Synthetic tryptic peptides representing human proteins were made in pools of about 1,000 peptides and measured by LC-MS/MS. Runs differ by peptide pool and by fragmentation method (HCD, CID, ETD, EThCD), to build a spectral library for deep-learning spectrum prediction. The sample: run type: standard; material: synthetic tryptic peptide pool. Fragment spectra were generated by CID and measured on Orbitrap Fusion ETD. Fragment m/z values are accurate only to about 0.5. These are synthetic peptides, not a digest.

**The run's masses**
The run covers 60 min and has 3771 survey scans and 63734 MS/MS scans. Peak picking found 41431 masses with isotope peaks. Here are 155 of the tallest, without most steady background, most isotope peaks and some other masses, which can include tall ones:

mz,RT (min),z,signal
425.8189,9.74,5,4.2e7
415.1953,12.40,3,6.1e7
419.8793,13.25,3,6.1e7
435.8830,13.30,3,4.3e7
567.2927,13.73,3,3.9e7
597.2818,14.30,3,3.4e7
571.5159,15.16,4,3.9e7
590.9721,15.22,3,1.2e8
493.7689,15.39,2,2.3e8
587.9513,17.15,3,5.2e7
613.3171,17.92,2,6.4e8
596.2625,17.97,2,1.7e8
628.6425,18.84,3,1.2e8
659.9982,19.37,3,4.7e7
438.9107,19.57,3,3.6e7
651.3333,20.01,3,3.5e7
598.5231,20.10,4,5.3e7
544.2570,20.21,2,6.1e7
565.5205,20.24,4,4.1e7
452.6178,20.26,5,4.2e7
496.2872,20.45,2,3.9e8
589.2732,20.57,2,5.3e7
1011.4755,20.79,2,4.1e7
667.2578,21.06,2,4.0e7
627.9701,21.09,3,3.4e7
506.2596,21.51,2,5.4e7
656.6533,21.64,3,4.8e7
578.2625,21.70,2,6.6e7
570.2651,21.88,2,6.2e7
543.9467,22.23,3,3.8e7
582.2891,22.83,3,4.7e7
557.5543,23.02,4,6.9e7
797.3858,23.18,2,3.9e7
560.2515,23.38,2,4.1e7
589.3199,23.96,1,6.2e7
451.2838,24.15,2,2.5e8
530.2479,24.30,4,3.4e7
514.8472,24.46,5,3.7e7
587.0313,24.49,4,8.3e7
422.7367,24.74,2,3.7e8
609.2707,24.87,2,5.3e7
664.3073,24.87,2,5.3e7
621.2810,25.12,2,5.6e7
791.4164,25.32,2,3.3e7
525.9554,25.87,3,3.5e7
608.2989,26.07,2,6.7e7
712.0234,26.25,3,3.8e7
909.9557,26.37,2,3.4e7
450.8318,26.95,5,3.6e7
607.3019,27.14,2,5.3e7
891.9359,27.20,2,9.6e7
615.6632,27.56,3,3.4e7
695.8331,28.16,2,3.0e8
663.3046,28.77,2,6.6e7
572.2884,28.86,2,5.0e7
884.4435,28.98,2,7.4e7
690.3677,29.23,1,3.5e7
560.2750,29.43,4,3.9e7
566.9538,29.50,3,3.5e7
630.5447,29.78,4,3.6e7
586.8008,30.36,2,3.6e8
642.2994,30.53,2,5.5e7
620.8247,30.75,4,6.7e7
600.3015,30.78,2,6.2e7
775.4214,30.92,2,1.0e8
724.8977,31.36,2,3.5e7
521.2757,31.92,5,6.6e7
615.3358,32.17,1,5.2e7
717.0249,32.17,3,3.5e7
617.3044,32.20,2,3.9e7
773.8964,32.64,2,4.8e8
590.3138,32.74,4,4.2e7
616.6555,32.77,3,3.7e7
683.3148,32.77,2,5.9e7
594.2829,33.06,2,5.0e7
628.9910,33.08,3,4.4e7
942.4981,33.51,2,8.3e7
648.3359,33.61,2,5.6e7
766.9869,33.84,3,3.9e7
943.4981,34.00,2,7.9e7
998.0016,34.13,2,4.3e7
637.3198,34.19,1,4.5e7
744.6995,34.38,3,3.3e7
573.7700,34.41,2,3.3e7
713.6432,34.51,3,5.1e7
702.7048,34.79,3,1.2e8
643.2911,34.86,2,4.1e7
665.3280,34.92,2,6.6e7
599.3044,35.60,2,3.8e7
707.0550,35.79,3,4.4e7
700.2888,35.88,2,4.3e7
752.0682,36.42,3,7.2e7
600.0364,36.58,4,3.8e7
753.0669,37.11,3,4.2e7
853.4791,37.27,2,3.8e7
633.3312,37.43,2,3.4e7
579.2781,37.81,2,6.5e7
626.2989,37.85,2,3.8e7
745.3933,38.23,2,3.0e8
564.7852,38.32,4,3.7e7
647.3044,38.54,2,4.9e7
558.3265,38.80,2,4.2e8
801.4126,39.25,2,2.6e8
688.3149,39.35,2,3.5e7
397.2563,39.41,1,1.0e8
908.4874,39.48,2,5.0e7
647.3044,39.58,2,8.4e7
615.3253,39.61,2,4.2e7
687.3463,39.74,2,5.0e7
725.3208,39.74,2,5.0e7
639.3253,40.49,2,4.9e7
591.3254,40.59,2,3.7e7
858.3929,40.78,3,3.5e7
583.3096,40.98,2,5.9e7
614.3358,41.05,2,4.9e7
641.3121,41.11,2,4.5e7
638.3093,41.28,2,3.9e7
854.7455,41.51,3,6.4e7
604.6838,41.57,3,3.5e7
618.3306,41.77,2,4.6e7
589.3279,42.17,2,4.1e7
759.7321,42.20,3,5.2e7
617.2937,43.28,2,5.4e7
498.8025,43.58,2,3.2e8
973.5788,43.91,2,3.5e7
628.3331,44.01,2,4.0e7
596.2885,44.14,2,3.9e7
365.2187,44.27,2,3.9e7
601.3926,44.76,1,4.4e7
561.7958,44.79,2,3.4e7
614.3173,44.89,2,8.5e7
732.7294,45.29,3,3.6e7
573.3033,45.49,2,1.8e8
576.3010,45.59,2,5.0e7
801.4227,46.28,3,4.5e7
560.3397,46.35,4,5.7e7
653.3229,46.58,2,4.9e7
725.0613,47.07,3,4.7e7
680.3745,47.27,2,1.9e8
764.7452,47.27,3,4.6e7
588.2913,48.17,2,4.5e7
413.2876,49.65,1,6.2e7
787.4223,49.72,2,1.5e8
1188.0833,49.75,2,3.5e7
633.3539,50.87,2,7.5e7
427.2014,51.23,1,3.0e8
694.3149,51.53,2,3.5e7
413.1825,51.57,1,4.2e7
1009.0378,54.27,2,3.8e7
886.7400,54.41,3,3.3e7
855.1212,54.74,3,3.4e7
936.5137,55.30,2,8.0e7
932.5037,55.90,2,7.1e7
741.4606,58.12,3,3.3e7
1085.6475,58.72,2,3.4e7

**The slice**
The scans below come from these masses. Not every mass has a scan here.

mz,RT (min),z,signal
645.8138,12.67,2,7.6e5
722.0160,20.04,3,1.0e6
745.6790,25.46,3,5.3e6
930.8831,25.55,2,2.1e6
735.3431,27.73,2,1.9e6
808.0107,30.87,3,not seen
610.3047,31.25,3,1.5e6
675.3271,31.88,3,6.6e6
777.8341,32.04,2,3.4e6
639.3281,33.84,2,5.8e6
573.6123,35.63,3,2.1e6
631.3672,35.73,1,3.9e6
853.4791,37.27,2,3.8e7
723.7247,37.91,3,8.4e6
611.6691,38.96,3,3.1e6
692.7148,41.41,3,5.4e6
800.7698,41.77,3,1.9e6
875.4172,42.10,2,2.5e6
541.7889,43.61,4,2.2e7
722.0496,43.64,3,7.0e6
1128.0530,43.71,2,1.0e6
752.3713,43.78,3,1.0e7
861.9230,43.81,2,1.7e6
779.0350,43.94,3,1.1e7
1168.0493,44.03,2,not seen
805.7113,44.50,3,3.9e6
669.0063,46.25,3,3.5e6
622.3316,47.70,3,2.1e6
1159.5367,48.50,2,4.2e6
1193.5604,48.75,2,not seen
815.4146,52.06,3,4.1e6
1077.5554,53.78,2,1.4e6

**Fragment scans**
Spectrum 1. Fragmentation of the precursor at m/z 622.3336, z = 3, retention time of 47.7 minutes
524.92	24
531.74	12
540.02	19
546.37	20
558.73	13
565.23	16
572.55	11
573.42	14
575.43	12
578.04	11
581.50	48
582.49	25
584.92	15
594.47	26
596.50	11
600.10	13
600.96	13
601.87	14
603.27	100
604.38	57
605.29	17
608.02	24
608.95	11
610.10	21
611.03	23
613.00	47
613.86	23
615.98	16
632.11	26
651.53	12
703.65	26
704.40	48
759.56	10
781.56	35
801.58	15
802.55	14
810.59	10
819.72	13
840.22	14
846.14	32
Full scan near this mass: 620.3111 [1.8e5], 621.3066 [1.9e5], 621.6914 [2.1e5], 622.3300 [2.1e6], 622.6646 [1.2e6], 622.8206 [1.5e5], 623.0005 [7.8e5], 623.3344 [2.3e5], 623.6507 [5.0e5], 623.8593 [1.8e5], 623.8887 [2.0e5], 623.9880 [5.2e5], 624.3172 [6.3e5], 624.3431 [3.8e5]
Peptide: AHAVVAEEVAALTGELER, 0.90
Peak assignments: b11++ 524.92, y4+ 546.37, b12++ 581.50, y11++ 594.47, y5+ 603.27, b13++ 632.11, y6+ 704.40, b16++ 781.56, b17++ 846.14

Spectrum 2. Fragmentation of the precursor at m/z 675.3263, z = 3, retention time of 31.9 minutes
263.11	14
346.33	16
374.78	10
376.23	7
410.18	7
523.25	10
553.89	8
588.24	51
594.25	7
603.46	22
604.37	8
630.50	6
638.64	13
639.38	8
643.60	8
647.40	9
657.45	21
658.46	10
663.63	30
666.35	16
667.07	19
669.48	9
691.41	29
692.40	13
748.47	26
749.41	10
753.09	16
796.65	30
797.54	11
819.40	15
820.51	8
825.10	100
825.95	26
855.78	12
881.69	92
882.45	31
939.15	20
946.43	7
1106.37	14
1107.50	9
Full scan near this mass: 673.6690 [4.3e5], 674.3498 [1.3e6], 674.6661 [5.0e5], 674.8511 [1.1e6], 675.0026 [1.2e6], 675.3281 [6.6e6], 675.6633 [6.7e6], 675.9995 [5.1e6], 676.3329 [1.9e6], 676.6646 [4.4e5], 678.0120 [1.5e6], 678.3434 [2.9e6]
Peptide: FDLGSDNEEVVAGPAPAHAK, 0.90
Peak assignments: b2+ 263.11, y7++ 346.33, y8++ 374.78, b3+ 376.23, y9++ 410.18, y5+ 523.25, b10++ 553.89, y18+++ 588.24, b11++ 603.46, y13++ or b12++ 638.64, precursor-H2O+++ 669.48, y7+ 691.41, y7+ M+1 692.40, y8+ 748.47, y15++ 753.09, y16++ 796.65, y9+ 819.40, y9+ M+1 820.51, y17++ 825.10, y18++ 881.69, y19++ 939.15, b10+ 1106.37, b10+ M+1 1107.50

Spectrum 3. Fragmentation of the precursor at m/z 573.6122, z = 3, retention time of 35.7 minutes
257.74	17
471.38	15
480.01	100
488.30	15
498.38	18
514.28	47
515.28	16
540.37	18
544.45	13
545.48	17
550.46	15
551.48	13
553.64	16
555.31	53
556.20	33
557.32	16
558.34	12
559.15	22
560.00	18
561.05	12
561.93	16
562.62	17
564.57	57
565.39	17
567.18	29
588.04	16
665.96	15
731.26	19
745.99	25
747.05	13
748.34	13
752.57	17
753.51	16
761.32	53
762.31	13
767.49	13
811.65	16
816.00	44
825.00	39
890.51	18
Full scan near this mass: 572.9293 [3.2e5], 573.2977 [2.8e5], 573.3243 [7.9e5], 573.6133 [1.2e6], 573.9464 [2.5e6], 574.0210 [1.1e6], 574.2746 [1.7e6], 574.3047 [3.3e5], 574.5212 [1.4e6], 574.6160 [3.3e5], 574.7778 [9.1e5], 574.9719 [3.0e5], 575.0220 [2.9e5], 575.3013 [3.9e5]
Peptide: PC(cam)MVSADPLLHSYTK, 0.99
Peak assignments: y8++ 480.01, b4+ 488.30, y4+ 498.38, y12++ 665.96, y13++ or y6-NH3+ 731.26, y6+ 748.34, b7+ 761.32, b7+ M+1 762.31, y14++ 811.65

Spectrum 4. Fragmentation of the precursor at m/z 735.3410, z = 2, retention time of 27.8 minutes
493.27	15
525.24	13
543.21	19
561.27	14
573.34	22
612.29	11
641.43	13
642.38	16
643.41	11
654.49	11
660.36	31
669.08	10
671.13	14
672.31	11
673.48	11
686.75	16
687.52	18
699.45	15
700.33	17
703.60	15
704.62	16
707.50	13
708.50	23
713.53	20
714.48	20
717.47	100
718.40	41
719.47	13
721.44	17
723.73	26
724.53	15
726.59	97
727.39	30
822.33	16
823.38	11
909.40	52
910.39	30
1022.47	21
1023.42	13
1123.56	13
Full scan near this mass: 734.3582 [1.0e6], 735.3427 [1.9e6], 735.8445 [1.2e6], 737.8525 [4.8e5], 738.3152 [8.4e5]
Peptide: TSGTTLSTDLEC(cam)GK, 0.99
Peak assignments: y4+ 493.27, b6-H2O+ 543.21, b6+ 561.27, y12++ 641.43, precursor-H2O++ 726.59, y7+ 822.33, y7+ M+1 823.38, y8+ 909.40, y8+ M+1 910.39, y9+ 1022.47, y9+ M+1 1023.42, y10+ 1123.56

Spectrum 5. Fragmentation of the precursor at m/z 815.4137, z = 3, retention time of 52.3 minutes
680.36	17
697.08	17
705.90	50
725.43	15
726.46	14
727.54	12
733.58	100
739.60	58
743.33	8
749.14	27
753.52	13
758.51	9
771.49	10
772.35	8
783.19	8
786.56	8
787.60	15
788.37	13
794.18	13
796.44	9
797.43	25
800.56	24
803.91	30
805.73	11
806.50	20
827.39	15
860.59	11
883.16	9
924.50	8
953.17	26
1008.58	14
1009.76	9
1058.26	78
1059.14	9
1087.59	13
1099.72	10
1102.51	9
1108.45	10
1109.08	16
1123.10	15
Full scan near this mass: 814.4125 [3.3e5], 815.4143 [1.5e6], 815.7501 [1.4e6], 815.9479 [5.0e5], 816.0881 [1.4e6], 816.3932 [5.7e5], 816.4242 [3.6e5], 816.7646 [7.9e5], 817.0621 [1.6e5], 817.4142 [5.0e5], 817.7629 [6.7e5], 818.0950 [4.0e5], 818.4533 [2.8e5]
Peptide: LDTPLGQTLIRM(ox)DFFFTEGAR, 0.99
Peak assignments: y6+ 680.36, y11++ 697.08, y18+++ 705.90, b7+ 725.43, y19+++ 739.60, y12++ 753.52, y7+ 827.39, y14++ 860.59, b15++ 883.16, y15++ 924.50, y16++ 953.17, y18++ 1058.26

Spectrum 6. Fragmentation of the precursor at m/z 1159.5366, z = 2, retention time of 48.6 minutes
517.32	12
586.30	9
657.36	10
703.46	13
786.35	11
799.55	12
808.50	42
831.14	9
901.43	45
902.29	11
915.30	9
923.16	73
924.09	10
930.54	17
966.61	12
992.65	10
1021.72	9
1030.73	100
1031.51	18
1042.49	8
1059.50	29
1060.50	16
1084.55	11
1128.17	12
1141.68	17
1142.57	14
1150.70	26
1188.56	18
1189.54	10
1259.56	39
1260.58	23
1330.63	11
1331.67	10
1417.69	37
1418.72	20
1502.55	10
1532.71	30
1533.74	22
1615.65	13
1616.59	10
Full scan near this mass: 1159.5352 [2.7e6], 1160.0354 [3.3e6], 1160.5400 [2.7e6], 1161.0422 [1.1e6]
Peptide: C(pyrocam)DAGSPSKDSAAEENLWSLVAK, 0.75
Peak assignments: y5+ 517.32, y6+ 703.46, b8+ 786.35, y7-NH3+ or b16-H2O++ 799.55, b16++ 808.50, y15++ 831.14, b9+ 901.43, b9+ M+1 902.29, y17++ 923.16, y8+ 930.54, y18++ 966.61, y20-H2O++ 1021.72, y20++ 1030.73, y9+ or b11+ 1059.50, precursor-H2O++ 1150.70, y10+ 1188.56, y10+ M+1 1189.54, y11+ 1259.56, y11+ M+1 1260.58, y12+ 1330.63, y12+ M+1 1331.67, y13+ 1417.69, y13+ M+1 1418.72, b15+ 1502.55, y14+ 1532.71, y14+ M+1 1533.74, b16+ 1615.65, b16+ M+1 1616.59

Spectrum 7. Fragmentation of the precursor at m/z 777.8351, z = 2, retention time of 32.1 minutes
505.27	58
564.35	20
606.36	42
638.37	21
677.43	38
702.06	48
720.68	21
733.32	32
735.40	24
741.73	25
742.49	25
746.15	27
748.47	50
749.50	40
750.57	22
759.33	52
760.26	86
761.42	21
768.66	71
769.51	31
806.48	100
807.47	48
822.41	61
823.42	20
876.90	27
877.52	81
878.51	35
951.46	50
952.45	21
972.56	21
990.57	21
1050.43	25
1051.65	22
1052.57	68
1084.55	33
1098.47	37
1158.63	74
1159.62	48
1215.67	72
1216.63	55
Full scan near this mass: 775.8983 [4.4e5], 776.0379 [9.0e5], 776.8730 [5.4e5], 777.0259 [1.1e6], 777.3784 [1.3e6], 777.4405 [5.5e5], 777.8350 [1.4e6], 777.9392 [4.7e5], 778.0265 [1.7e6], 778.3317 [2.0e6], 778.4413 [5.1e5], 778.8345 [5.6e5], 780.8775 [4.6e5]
Peptide: PDDEFESETPNFK, 0.99
Peak assignments: y4+ 505.27, y5+ 606.36, b6+ 733.32, y6+ 735.40, precursor-H2O++ 768.66, y7+ 822.41, y7+ M+1 823.42, y8+ 951.46, y8+ M+1 952.45, b9+ 1050.43, y9+ 1098.47

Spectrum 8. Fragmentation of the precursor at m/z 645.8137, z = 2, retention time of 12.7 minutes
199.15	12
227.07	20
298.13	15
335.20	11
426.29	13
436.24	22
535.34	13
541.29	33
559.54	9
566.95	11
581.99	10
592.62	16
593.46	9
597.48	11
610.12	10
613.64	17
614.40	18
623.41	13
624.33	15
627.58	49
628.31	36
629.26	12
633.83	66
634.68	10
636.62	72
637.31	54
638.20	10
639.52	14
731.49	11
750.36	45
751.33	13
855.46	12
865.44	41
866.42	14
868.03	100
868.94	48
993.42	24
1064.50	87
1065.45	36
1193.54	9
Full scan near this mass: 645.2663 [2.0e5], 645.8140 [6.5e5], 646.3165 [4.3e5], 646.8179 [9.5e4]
Peptide: PEAQDSQVTSTK, 0.99
Peak assignments: a2+ 199.15, b2+ 227.07, b3+ 298.13, y3+ 335.20, b4+ 426.29, y4+ 436.24, y5+ 535.34, b5+ 541.29, y11++ 597.48, b6+ 628.31, b6+ M+1 629.26, precursor-H2O++ 636.62, y7+ 750.36, y7+ M+1 751.33, b8+ 855.46, y8+ 865.44, y8+ M+1 866.42, y9+ 993.42, y10+ 1064.50, y10+ M+1 1065.45, y11+ 1193.54

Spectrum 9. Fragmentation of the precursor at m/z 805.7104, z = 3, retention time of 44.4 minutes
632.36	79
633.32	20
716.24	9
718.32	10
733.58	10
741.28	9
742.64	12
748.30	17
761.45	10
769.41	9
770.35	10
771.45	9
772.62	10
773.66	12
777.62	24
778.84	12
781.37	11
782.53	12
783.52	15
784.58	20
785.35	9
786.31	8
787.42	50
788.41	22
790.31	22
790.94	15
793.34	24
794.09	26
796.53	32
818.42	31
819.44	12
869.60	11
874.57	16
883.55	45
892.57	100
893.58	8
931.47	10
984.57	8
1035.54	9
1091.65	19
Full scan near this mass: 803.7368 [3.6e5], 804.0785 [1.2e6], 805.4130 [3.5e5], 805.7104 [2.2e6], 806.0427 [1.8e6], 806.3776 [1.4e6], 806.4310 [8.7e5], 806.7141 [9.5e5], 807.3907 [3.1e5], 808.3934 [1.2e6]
Peptide: RISDDDTATSDFC(cam)LWPSTLSK, 0.90
Peak assignments: y6+ 632.36, y6+ M+1 633.32, y7+ 818.42, y7+ M+1 819.44, b8+ 874.57, b15-H2O++ 883.55, b15++ 892.57, y8+ 931.47, b17++ 984.57, y9+ or b19++ 1091.65

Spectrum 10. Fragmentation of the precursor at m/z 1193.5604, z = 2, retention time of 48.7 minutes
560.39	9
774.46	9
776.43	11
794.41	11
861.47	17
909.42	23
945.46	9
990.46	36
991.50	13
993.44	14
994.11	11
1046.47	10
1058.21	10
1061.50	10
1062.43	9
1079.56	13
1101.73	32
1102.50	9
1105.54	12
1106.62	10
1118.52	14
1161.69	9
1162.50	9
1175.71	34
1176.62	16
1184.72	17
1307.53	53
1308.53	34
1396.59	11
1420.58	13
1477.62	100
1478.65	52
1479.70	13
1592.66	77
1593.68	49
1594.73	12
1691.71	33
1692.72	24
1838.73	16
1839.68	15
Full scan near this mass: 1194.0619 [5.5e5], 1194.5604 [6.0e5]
Peptide: LASEFFVDGLDSDESTLEHFK, 0.99
Peak assignments: y4+ 560.39, y6+ 774.46, b7-H2O+ 776.43, b7+ 794.41, y7+ 861.47, b8+ 909.42, y8+ 990.46, y8+ M+1 991.50, y17++ 993.44, y18++ 1058.21, b10-H2O+ 1061.50, b10+ 1079.56, y19++ 1101.73, y9+ 1105.54, y9+ M+1 1106.62, precursor-H2O++ 1184.72, y11+ 1307.53, y11+ M+1 1308.53, b13+ 1396.59, y12+ 1420.58, y13+ 1477.62, y13+ M+1 1478.65, y14+ 1592.66, y14+ M+1 1593.68, y15+ 1691.71, y15+ M+1 1692.72, y16+ 1838.73, y16+ M+1 1839.68

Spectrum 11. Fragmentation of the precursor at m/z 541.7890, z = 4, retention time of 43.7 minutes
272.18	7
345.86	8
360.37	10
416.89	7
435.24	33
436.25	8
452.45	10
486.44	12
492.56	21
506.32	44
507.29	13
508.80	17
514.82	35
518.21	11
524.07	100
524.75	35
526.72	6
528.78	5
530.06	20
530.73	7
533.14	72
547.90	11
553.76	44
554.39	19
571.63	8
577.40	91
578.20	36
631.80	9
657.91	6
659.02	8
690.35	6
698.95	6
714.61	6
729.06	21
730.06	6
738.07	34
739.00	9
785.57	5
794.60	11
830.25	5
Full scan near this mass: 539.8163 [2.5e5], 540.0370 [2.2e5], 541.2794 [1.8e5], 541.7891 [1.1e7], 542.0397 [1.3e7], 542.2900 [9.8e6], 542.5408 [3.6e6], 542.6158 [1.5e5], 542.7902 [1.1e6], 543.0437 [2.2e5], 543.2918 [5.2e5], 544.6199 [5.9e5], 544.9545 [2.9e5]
Peptide: HSPFHLLAGLQDGTLAAYPR, 0.90
Peak assignments: y2+ 272.18, y6++ 345.86, b6++ 360.37, b7++ 416.89, y3+ 435.24, y3+ M+1 436.25, b8++ 452.45, b14+++ 492.56, y4+ 506.32, y4+ M+1 507.29, b15+++ 530.06, b16+++ 553.76, y5+ 577.40, y5+ M+1 578.20, y12++ or b18+++ 631.80, y13-H2O++ 657.91, b12++ 659.02, y6+ 690.35, b14-H2O++ 729.06, b14++ 738.07, b15-H2O++ 785.57, b15++ 794.60

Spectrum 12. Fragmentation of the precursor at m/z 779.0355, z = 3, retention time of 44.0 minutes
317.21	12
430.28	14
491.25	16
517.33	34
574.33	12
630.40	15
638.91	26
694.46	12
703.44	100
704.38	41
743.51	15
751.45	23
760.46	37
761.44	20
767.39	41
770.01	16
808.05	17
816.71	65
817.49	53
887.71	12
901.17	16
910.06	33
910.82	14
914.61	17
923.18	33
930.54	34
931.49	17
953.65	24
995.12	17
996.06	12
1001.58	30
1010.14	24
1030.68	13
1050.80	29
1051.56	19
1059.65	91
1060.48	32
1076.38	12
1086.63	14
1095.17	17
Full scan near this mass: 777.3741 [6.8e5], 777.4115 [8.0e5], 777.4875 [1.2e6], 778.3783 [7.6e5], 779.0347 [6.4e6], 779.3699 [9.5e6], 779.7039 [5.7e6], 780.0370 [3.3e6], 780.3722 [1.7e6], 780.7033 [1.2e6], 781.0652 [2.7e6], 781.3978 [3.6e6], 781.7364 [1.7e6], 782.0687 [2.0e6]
Peptide: C(cam)DAGSPSKDSAAEENLWSLVAK, 0.99
Peak assignments: y3+ 317.21, y4+ 430.28, b5+ 491.25, y5+ 517.33, b12++ 574.33, b13++ 638.91, b14-H2O++ 694.46, y6+ 703.44, y6+ M+1 704.38, b15-H2O++ 751.45, b15++ 760.46, b16-H2O++ 808.05, b16++ or y7+ 816.71, b17++ 910.06, y17++ 923.18, y8+ 930.54, y8+ M+1 931.49, b18++ 953.65, y19++ 995.12, b19++ 1010.14, y20++ 1030.68, y9+ 1059.65, y9+ M+1 1060.48, b11+ 1076.38, b21++ 1095.17

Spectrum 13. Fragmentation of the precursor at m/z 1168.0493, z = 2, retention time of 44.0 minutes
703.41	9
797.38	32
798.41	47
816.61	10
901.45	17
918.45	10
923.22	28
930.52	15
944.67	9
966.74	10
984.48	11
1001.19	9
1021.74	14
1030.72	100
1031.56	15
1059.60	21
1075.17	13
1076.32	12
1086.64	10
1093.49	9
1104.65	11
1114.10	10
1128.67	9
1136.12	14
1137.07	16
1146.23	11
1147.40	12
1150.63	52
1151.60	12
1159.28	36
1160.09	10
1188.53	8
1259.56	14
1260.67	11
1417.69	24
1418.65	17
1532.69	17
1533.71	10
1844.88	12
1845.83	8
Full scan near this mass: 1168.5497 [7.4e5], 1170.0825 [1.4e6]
Same neutral mass as scan 12, in a different charge state and at about the same time. Recurring here: scan 12's y6+, y8+, y9+, y17++ and y20++.
Peptide: C(cam)DAGSPSKDSAAEENLWSLVAK, 0.99
Peak assignments: y6+ 703.41, y7-H2O+ 798.41, b9+ 918.45, y17++ 923.22, y8+ 930.52, y18++ 966.74, y20++ 1030.72, y9+ 1059.60, b12+ 1147.40, precursor-H2O++ 1159.28, y10+ 1188.53, y11+ 1259.56, y11+ M+1 1260.67, y13+ 1417.69, y13+ M+1 1418.65, y14+ 1532.69, y14+ M+1 1533.71, y17+ 1844.88, y17+ M+1 1845.83

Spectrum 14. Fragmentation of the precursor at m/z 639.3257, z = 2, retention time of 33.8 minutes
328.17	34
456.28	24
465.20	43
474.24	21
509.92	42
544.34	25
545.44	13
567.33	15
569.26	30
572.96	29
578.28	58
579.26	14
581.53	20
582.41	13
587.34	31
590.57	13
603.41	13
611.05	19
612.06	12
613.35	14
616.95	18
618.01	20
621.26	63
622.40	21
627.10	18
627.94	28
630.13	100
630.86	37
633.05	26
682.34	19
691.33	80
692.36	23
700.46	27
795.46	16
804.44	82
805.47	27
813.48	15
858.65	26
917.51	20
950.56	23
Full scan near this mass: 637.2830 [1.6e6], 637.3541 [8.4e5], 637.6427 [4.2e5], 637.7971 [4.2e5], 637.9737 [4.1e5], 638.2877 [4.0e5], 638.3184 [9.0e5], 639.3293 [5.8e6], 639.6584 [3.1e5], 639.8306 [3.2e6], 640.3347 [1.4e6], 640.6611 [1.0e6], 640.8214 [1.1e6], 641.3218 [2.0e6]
Peptide: SGDTLLLLHHGD, 0.90
Peak assignments: y3+ 328.17, b5-H2O+ 456.28, y4+ 465.20, b5+ 474.24, y9++ 509.92, b10++ 544.34, y10++ 567.33, b6-H2O+ 569.26, b11++ 572.96, y5+ 578.28, y5+ M+1 579.26, b6+ 587.34, precursor-H2O++ 630.13, b7-H2O+ 682.34, y6+ 691.33, y6+ M+1 692.36, b7+ 700.46, b8-H2O+ 795.46, y7+ 804.44, y7+ M+1 805.47, b8+ 813.48, y8+ 917.51, b9+ 950.56

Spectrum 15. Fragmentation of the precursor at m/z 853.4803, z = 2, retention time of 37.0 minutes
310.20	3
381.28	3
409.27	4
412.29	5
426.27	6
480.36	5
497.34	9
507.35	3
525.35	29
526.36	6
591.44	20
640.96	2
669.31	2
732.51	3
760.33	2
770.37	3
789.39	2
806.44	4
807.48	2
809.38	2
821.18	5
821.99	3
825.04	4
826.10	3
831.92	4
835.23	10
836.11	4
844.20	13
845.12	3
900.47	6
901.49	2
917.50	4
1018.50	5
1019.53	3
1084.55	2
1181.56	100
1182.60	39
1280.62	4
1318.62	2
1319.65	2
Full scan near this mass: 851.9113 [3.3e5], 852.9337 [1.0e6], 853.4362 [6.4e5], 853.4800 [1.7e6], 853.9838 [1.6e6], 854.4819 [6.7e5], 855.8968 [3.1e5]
Peptide: ALGLAVPPSPPSAATAASK, 0.90
Peak assignments: b5-NH3+ 409.27, b5+ 426.27, a6+ 497.34, b6-H2O+ 507.35, b6+ 525.35, b6+ M+1 526.36, y13++ 591.44, y14++ 640.96, b9-NH3+ 789.39, b9+ 806.44, b9+ M+1 807.48, precursor-H2O++ 844.20, y10+ 900.47, y10+ M+1 901.49, y12+ 1084.55, y13+ 1181.56, y13+ M+1 1182.60, y14+ 1280.62

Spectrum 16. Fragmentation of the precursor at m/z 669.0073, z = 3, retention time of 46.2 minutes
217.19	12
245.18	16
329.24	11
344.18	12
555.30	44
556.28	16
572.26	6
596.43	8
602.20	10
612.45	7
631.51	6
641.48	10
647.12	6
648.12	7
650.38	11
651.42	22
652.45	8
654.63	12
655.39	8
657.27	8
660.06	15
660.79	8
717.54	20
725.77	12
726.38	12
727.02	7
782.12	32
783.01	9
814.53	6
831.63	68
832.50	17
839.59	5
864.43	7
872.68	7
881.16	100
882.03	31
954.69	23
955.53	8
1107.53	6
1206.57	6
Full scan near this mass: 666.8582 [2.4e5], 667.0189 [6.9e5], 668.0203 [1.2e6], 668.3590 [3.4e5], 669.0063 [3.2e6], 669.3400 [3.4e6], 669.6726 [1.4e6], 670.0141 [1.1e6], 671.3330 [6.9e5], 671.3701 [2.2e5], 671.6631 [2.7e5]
Peptide: PFVVELEVLDGHDPEPGR, 0.99
Peak assignments: a2+ 217.19, b2+ 245.18, y3+ 329.24, b3+ 344.18, y5+ 555.30, y5+ M+1 556.28, b5+ 572.26, y11++ 596.43, y12++ 660.79, y13++ 717.54, b13++ 725.77, y14++ 782.12, b7+ 814.53, y15++ 831.63, y8+ 864.43, y16++ 881.16, y17++ 954.69

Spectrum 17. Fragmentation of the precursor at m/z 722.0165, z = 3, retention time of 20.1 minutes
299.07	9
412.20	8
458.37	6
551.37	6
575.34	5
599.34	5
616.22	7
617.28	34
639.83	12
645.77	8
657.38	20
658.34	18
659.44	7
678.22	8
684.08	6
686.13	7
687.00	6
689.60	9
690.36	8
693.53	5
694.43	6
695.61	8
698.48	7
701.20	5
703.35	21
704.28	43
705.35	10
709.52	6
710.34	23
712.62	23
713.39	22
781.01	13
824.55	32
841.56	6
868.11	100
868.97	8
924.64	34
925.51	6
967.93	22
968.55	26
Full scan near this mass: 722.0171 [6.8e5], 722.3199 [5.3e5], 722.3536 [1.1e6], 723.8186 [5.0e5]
Peptide: NDSLSSDQSESVRPSPPKPH, 0.99
Peak assignments: b3-H2O+ 299.07, b4-H2O+ 412.20, y8++ 458.37, y10++ 551.37, y5+ 575.34, y18+++ 645.77, b13-H2O++ 694.43, b7-H2O+ 701.20, b13++ 703.35, y14++ 781.01, y15++ 824.55, y16++ 868.11, y17++ 924.64, y18++ 967.93

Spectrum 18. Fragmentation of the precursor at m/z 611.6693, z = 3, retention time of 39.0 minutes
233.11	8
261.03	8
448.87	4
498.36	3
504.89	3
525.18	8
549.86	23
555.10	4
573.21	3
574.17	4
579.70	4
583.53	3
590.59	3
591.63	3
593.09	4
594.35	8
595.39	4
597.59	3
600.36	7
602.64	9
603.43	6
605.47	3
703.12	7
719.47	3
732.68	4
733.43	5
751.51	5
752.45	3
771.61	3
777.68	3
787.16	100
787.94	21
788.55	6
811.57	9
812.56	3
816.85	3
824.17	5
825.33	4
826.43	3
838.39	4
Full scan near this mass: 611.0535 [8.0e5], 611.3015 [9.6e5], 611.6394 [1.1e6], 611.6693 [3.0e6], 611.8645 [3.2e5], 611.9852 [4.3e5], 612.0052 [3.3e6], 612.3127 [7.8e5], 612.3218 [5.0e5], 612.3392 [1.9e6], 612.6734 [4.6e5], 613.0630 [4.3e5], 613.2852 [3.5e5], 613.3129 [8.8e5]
Peptide: PYPAPEGIAVSPLSLHGK, 0.90
Peak assignments: a2+ 233.11, b2+ 261.03, y10++ 504.89, y7-H2O+ 733.43, y7+ 751.51, y7+ M+1 752.45, y16++ 787.16, y8+ 838.39

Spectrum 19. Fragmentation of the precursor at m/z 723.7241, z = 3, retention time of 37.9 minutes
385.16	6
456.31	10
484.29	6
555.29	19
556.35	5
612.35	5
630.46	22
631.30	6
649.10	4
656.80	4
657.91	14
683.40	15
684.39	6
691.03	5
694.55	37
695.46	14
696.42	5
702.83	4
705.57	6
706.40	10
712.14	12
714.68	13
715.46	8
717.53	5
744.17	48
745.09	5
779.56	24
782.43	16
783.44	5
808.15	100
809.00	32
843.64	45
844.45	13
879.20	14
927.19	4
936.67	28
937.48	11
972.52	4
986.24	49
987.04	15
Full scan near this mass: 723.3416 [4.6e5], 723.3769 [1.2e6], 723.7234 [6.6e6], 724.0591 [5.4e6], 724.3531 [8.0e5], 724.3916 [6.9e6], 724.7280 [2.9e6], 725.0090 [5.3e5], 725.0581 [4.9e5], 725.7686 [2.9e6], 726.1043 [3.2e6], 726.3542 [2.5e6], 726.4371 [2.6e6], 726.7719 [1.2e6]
Peptide: VVVDAAGAVKPQC(cam)C(cam)VDIVIR, 0.99
Peak assignments: b5+ 484.29, b6+ 555.29, b6+ M+1 556.35, b7+ 612.35, y10++ 630.46, y18+++ 657.91, b8+ 683.40, b8+ M+1 684.39, y11++ 694.55, y12++ 744.17, y13++ 779.56, b9+ 782.43, b9+ M+1 783.44, y14++ 808.15, y15++ 843.64, y16++ 879.20, y17++ 936.67, y18++ 986.24

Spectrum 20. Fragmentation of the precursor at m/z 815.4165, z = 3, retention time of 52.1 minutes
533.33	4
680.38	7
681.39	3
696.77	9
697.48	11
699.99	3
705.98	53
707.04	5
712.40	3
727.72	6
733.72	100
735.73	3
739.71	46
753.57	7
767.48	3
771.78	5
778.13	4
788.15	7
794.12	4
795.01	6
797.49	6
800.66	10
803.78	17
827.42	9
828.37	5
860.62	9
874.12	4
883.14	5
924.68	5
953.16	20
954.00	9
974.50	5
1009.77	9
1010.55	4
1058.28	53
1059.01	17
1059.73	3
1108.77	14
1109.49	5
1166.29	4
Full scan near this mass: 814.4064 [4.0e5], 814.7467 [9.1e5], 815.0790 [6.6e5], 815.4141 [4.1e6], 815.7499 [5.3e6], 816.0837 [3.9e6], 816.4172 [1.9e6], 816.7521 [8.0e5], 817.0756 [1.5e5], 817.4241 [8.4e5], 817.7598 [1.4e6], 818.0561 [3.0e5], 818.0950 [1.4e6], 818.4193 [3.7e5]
The same precursor as scan 5 and at about the same time. Recurring here: scan 5's y11++, y12++, y14++, y15++, y16++, y18++, y18+++ and y19+++.
Peptide: LDTPLGQTLIRM(ox)DFFFTEGAR, 0.99
Peak assignments: y5+ 533.33, y6+ 680.38, y6+ M+1 681.39, y11++ 696.77, y18+++ 705.98, y19+++ 739.71, y12++ 753.57, b14-H2O++ 800.66, y7+ 827.42, y7+ M+1 828.37, y14++ 860.62, b15++ 883.14, y15++ 924.68, y16++ 953.16, y8+ 974.50, y17++ 1009.77, y18++ 1058.28, y19++ 1108.77, y20++ 1166.29

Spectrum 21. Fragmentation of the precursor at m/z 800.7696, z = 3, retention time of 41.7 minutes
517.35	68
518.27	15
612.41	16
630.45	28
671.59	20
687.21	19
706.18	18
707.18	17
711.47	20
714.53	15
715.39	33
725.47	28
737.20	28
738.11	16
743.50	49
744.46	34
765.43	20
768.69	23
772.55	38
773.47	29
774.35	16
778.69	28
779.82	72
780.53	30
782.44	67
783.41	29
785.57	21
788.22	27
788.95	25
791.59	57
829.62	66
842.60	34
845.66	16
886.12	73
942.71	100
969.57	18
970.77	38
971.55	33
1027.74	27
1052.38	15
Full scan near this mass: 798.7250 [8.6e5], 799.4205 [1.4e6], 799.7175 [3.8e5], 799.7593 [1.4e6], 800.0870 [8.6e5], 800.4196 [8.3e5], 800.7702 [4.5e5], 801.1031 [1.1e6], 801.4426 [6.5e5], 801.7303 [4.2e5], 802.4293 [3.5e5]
Peptide: ALLQERPSTESM(ox)QAVILGLTAR, 0.90
Peak assignments: y5+ 517.35, y5+ M+1 518.27, y6-H2O+ 612.41, y6+ 630.45, b12-H2O++ 671.59, b6+ 711.47, y7-H2O+ 725.47, y7+ 743.50, b14++ 779.82, b15++ 829.62, y8+ 842.60, y16++ 845.66, b16++ 886.12, b17++ 942.71, b19++ 1027.74, y19++ 1052.38

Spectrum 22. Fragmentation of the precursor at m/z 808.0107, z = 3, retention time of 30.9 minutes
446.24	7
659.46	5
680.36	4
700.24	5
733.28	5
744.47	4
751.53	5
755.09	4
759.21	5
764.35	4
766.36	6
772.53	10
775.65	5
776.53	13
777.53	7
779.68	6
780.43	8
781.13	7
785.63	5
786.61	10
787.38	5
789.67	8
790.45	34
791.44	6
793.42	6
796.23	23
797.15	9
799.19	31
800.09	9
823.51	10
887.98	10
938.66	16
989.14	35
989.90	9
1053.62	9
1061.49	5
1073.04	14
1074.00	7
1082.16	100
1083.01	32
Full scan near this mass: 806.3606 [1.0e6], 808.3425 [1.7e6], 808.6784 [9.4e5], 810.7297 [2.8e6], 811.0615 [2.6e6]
Peptide: C(cam)VGETTESTQC(cam)EDEELEHLR, 0.90
Peak assignments: b4+ 446.24, y13++ 823.51, y14++ 887.98, y15++ 938.66, y16++ 989.14, y17++ 1053.62, y18-H2O++ 1073.04, y18++ 1082.16

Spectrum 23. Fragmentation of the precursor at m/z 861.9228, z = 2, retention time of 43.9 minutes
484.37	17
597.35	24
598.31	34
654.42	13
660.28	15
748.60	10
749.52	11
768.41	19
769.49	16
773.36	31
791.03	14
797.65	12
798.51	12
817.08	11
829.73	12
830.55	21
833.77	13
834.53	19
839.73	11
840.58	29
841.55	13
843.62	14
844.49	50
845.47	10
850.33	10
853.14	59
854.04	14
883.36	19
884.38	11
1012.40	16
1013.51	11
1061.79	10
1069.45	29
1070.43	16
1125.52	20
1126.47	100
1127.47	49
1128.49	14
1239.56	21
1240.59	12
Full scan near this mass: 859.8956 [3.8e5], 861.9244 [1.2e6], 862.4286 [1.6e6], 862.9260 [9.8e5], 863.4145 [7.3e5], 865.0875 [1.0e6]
Peptide: AALDLLGGEDGLC(cam)QYK, 0.99
Peak assignments: b5+ 484.37, b6+ 597.35, y4+ 598.31, b7+ 654.42, y6+ 768.41, y14++ 791.03, b9+ 840.58, b9+ M+1 841.55, precursor-H2O++ 853.14, y7+ 883.36, y7+ M+1 884.38, y8+ 1012.40, y8+ M+1 1013.51, y9+ 1069.45, y9+ M+1 1070.43, b12+ 1125.52, y10+ 1126.47, y10+ M+1 1127.47, y11+ 1239.56, y11+ M+1 1240.59

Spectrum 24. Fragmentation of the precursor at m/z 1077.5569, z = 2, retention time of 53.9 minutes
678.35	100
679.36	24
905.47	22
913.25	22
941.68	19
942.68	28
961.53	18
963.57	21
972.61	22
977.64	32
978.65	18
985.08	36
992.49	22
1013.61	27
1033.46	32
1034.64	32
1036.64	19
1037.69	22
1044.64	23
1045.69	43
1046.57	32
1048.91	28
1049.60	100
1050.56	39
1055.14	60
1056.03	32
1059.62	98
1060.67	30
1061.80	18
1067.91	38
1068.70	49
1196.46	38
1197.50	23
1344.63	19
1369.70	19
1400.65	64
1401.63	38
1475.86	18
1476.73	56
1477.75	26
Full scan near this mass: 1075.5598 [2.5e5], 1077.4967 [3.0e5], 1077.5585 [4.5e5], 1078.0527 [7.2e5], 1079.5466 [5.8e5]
Peptide: NAIIQTIGFFGSNLPDYQR, 0.90
Peak assignments: y5+ 678.35, y5+ M+1 679.36, y7+ 905.47, y17++ 985.08, y8+ 992.49, y9+ 1049.60, y9+ M+1 1050.56, precursor-H2O++ 1068.70, y10+ 1196.46, y10+ M+1 1197.50, y12+ 1400.65, y12+ M+1 1401.63, b14+ 1476.73, b14+ M+1 1477.75

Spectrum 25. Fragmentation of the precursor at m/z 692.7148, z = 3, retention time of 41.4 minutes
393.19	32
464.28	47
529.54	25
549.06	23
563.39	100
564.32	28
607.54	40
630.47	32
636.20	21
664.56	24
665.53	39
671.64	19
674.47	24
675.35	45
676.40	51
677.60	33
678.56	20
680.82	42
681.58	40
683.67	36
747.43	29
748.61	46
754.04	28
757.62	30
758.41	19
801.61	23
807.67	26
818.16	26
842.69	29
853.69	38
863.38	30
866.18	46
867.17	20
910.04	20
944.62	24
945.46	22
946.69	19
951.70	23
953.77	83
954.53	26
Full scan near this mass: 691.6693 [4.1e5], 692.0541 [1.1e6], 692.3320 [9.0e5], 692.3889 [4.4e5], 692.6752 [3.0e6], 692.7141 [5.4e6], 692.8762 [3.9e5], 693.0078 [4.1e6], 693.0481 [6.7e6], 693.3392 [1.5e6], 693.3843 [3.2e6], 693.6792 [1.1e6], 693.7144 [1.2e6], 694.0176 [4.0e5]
Peptide: VASLAKPGTFAGNDAIVAFAR, 0.99
Peak assignments: y3+ 393.19, y4+ 464.28, y5+ 563.39, y5+ M+1 564.32, y19+++ 636.20, b14++ 665.53, y6+ 676.40, y7+ 747.43, y15++ 754.04, b16++ 757.62, y16++ 818.16, b18++ 842.69, y17++ 853.69, y18++ 910.04, b20++ 951.70, y19++ 953.77

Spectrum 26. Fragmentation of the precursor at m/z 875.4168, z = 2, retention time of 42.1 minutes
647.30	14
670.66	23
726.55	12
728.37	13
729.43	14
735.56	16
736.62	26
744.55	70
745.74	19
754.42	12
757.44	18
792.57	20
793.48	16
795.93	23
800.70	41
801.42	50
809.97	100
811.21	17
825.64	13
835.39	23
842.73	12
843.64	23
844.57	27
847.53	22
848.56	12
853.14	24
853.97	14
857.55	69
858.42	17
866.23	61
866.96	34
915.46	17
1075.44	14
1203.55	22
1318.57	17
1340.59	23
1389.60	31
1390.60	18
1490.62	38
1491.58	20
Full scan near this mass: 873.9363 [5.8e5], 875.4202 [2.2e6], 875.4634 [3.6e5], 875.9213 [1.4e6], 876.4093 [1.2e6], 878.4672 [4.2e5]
Peptide: VYFPHLSAC(cam)QDATQL, 0.99
Peak assignments: a6+ 729.43, y13++ 744.55, b6+ 757.44, b14++ 809.97, y7+ 835.39, b7+ 844.57, precursor-H2O++ 866.23, b8+ 915.46, b9+ 1075.44, b10+ 1203.55, b11+ 1318.57, y12+ 1340.59, b12+ 1389.60, b12+ M+1 1390.60, b13+ 1490.62, b13+ M+1 1491.58

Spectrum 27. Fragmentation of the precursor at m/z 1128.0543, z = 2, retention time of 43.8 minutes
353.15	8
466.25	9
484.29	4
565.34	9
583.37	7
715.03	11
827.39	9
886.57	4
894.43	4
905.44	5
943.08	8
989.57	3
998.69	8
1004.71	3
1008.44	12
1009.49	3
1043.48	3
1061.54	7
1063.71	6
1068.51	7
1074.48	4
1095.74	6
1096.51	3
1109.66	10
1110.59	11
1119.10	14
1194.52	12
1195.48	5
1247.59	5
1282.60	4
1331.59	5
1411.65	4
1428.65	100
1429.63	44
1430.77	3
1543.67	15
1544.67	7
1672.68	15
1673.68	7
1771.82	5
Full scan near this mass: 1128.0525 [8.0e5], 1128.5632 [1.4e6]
Peptide: ELQLVEDPHWNFQEETLK, 0.99
Peak assignments: b3-H2O+ 353.15, b4-H2O+ 466.25, b4+ 484.29, b5-H2O+ 565.34, b5+ 583.37, y11++ 715.03, b7+ 827.39, y14++ 886.57, y7+ 894.43, y15++ 943.08, b16++ or y16-NH3++ 998.69, y8+ 1008.44, y8+ M+1 1009.49, b9-H2O+ 1043.48, b9+ 1061.54, y17++ 1063.71, precursor-H2O++ 1119.10, y9+ 1194.52, y9+ M+1 1195.48, b10+ 1247.59, y10+ 1331.59, y11-NH3+ 1411.65, y11+ 1428.65, y11+ M+1 1429.63, y12+ 1543.67, y12+ M+1 1544.67, y13+ 1672.68, y13+ M+1 1673.68, y14+ 1771.82

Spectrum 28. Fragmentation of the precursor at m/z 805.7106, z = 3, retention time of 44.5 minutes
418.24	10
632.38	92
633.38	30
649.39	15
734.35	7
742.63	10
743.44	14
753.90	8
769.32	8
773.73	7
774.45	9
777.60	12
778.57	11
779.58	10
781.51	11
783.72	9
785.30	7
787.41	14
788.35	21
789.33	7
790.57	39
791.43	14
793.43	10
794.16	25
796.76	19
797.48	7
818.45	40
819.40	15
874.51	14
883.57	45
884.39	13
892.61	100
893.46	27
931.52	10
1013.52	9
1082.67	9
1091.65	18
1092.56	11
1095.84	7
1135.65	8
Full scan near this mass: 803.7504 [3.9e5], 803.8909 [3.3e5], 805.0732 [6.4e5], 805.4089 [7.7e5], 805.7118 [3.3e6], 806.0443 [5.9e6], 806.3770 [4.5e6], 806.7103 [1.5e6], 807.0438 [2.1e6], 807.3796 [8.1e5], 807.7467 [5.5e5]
Same precursor as scan 9 and at about the same time. Shared peaks include that scan's b8+, b15++, y6+, y7+ and y8+.
Peptide: RISDDDTATSDFC(cam)LWPSTLSK, 0.90
Peak assignments: y6+ 632.38, y6+ M+1 633.38, b7-H2O+ 785.30, b14-H2O++ 790.57, y7+ 818.45, y7+ M+1 819.40, b8+ 874.51, b15-H2O++ 883.57, b15++ 892.61, y8+ 931.52, b19-H2O++ 1082.67, y9+ or b19++ 1091.65

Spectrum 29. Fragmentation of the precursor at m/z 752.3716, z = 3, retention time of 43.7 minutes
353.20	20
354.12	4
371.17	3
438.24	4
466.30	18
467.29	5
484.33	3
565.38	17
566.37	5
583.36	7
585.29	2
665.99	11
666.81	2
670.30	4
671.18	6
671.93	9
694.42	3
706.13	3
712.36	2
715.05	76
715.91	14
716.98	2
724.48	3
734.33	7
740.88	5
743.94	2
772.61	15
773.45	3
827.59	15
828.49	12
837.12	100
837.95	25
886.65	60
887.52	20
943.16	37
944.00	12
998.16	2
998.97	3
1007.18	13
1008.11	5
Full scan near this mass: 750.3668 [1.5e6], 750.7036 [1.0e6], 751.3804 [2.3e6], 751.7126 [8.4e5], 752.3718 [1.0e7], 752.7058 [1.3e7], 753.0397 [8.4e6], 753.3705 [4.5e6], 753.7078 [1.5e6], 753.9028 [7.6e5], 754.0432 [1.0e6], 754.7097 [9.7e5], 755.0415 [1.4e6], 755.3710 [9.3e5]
The same neutral mass as scan 27, in a different charge state and at about the same time. Shared peaks include that scan's b4+, b5+, b7+, y11++, y14++ and y15++.
Peptide: ELQLVEDPHWNFQEETLK, 0.99
Peak assignments: b3-H2O+ 353.20, b3+ 371.17, b4-H2O+ 466.30, b4+ 484.33, b5-H2O+ 565.38, b5+ 583.36, y16+++ 671.93, b6-H2O+ 694.42, b6+ 712.36, y11++ 715.05, y12++ 772.61, b7+ 827.59, y13++ 837.12, y14++ 886.65, y15++ 943.16, y16++ 1007.18

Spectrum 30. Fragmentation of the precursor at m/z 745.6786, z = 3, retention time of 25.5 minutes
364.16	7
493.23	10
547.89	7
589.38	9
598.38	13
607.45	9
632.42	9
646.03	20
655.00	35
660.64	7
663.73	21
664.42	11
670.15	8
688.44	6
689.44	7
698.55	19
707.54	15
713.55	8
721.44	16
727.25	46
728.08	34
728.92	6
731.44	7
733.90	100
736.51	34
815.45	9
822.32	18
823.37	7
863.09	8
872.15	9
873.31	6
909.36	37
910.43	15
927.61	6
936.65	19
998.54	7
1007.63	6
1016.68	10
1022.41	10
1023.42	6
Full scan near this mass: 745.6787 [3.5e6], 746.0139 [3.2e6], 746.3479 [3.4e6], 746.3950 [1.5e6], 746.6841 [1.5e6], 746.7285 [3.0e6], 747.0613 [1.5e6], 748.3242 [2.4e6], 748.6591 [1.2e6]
Compared with scan 4, the neutral mass is about 765.35 Da heavier. Shared peaks include that scan's y4+, y7+, y8+ and y9+.
Peptide: QTHPTNSTSGTTLSTDLEC(cam)GK, 0.90
Peak assignments: y3+ 364.16, y4+ 493.23, b11-H2O++ 547.89, b12-H2O++ 598.38, b12++ 607.45, y12-H2O++ 632.42, b13-H2O++ 655.00, b13++ 663.73, b14-H2O++ 698.55, b14++ 707.54, b16++ 815.45, y7+ 822.32, y7+ M+1 823.37, b17++ 872.15, y8+ 909.36, y8+ M+1 910.43, b18++ 936.65, b19++ 1016.68, y9+ 1022.41, y9+ M+1 1023.42

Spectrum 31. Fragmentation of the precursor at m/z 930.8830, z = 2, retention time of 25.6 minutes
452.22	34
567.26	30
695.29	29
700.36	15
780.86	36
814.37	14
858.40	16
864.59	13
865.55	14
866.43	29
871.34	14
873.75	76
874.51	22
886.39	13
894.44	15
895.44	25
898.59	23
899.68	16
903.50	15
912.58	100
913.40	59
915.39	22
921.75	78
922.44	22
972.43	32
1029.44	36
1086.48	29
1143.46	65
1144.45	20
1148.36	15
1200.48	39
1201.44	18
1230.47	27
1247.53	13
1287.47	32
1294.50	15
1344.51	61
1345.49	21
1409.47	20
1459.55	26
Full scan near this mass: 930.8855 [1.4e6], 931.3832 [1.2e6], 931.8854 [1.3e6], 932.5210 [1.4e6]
Peptide: GGWTDGGSGGGGGYQDGGYR, 0.99
Peak assignments: y4+ 452.22, y5+ 567.26, y6+ 695.29, b8-H2O+ 700.36, y17++ 780.86, b10-H2O+ 814.37, y7+ 858.40, b11-H2O+ 871.34, y18++ 873.75, y8+ 915.39, precursor-H2O++ 921.75, y9+ 972.43, y10+ 1029.44, y11+ 1086.48, y12+ 1143.46, y12+ M+1 1144.45, b14-H2O+ 1148.36, y13+ 1230.47, y14+ 1287.47, b15+ 1294.50, y15+ 1344.51, y15+ M+1 1345.49, b16+ 1409.47, y16+ 1459.55

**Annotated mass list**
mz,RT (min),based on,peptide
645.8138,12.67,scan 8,PEAQDSQVTSTK
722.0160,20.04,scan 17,NDSLSSDQSESVRPSPPKPH
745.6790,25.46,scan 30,QTHPTNSTSGTTLSTDLEC(cam)GK
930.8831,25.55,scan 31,GGWTDGGSGGGGGYQDGGYR
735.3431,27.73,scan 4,TSGTTLSTDLEC(cam)GK
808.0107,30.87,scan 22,C(cam)VGETTESTQC(cam)EDEELEHLR
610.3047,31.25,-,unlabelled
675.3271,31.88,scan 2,FDLGSDNEEVVAGPAPAHAK
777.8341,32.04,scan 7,PDDEFESETPNFK
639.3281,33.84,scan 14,SGDTLLLLHHGD
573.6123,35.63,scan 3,PC(cam)MVSADPLLHSYTK
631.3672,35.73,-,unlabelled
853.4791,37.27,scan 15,ALGLAVPPSPPSAATAASK
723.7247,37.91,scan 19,VVVDAAGAVKPQC(cam)C(cam)VDIVIR
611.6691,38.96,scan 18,PYPAPEGIAVSPLSLHGK
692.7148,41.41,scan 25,VASLAKPGTFAGNDAIVAFAR
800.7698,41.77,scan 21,ALLQERPSTESM(ox)QAVILGLTAR
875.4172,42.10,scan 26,VYFPHLSAC(cam)QDATQL
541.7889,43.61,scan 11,HSPFHLLAGLQDGTLAAYPR
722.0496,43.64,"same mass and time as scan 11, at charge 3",HSPFHLLAGLQDGTLAAYPR
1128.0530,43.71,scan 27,ELQLVEDPHWNFQEETLK
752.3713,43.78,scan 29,ELQLVEDPHWNFQEETLK
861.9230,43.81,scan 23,AALDLLGGEDGLC(cam)QYK
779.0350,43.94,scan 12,C(cam)DAGSPSKDSAAEENLWSLVAK
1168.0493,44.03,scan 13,C(cam)DAGSPSKDSAAEENLWSLVAK
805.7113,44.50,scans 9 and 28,RISDDDTATSDFC(cam)LWPSTLSK
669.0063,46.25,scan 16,PFVVELEVLDGHDPEPGR
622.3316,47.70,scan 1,AHAVVAEEVAALTGELER
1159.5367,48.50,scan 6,C(pyrocam)DAGSPSKDSAAEENLWSLVAK (uncertain)
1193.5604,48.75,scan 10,LASEFFVDGLDSDESTLEHFK
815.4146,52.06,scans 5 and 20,LDTPLGQTLIRM(ox)DFFFTEGAR
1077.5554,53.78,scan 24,NAIIQTIGFFGSNLPDYQR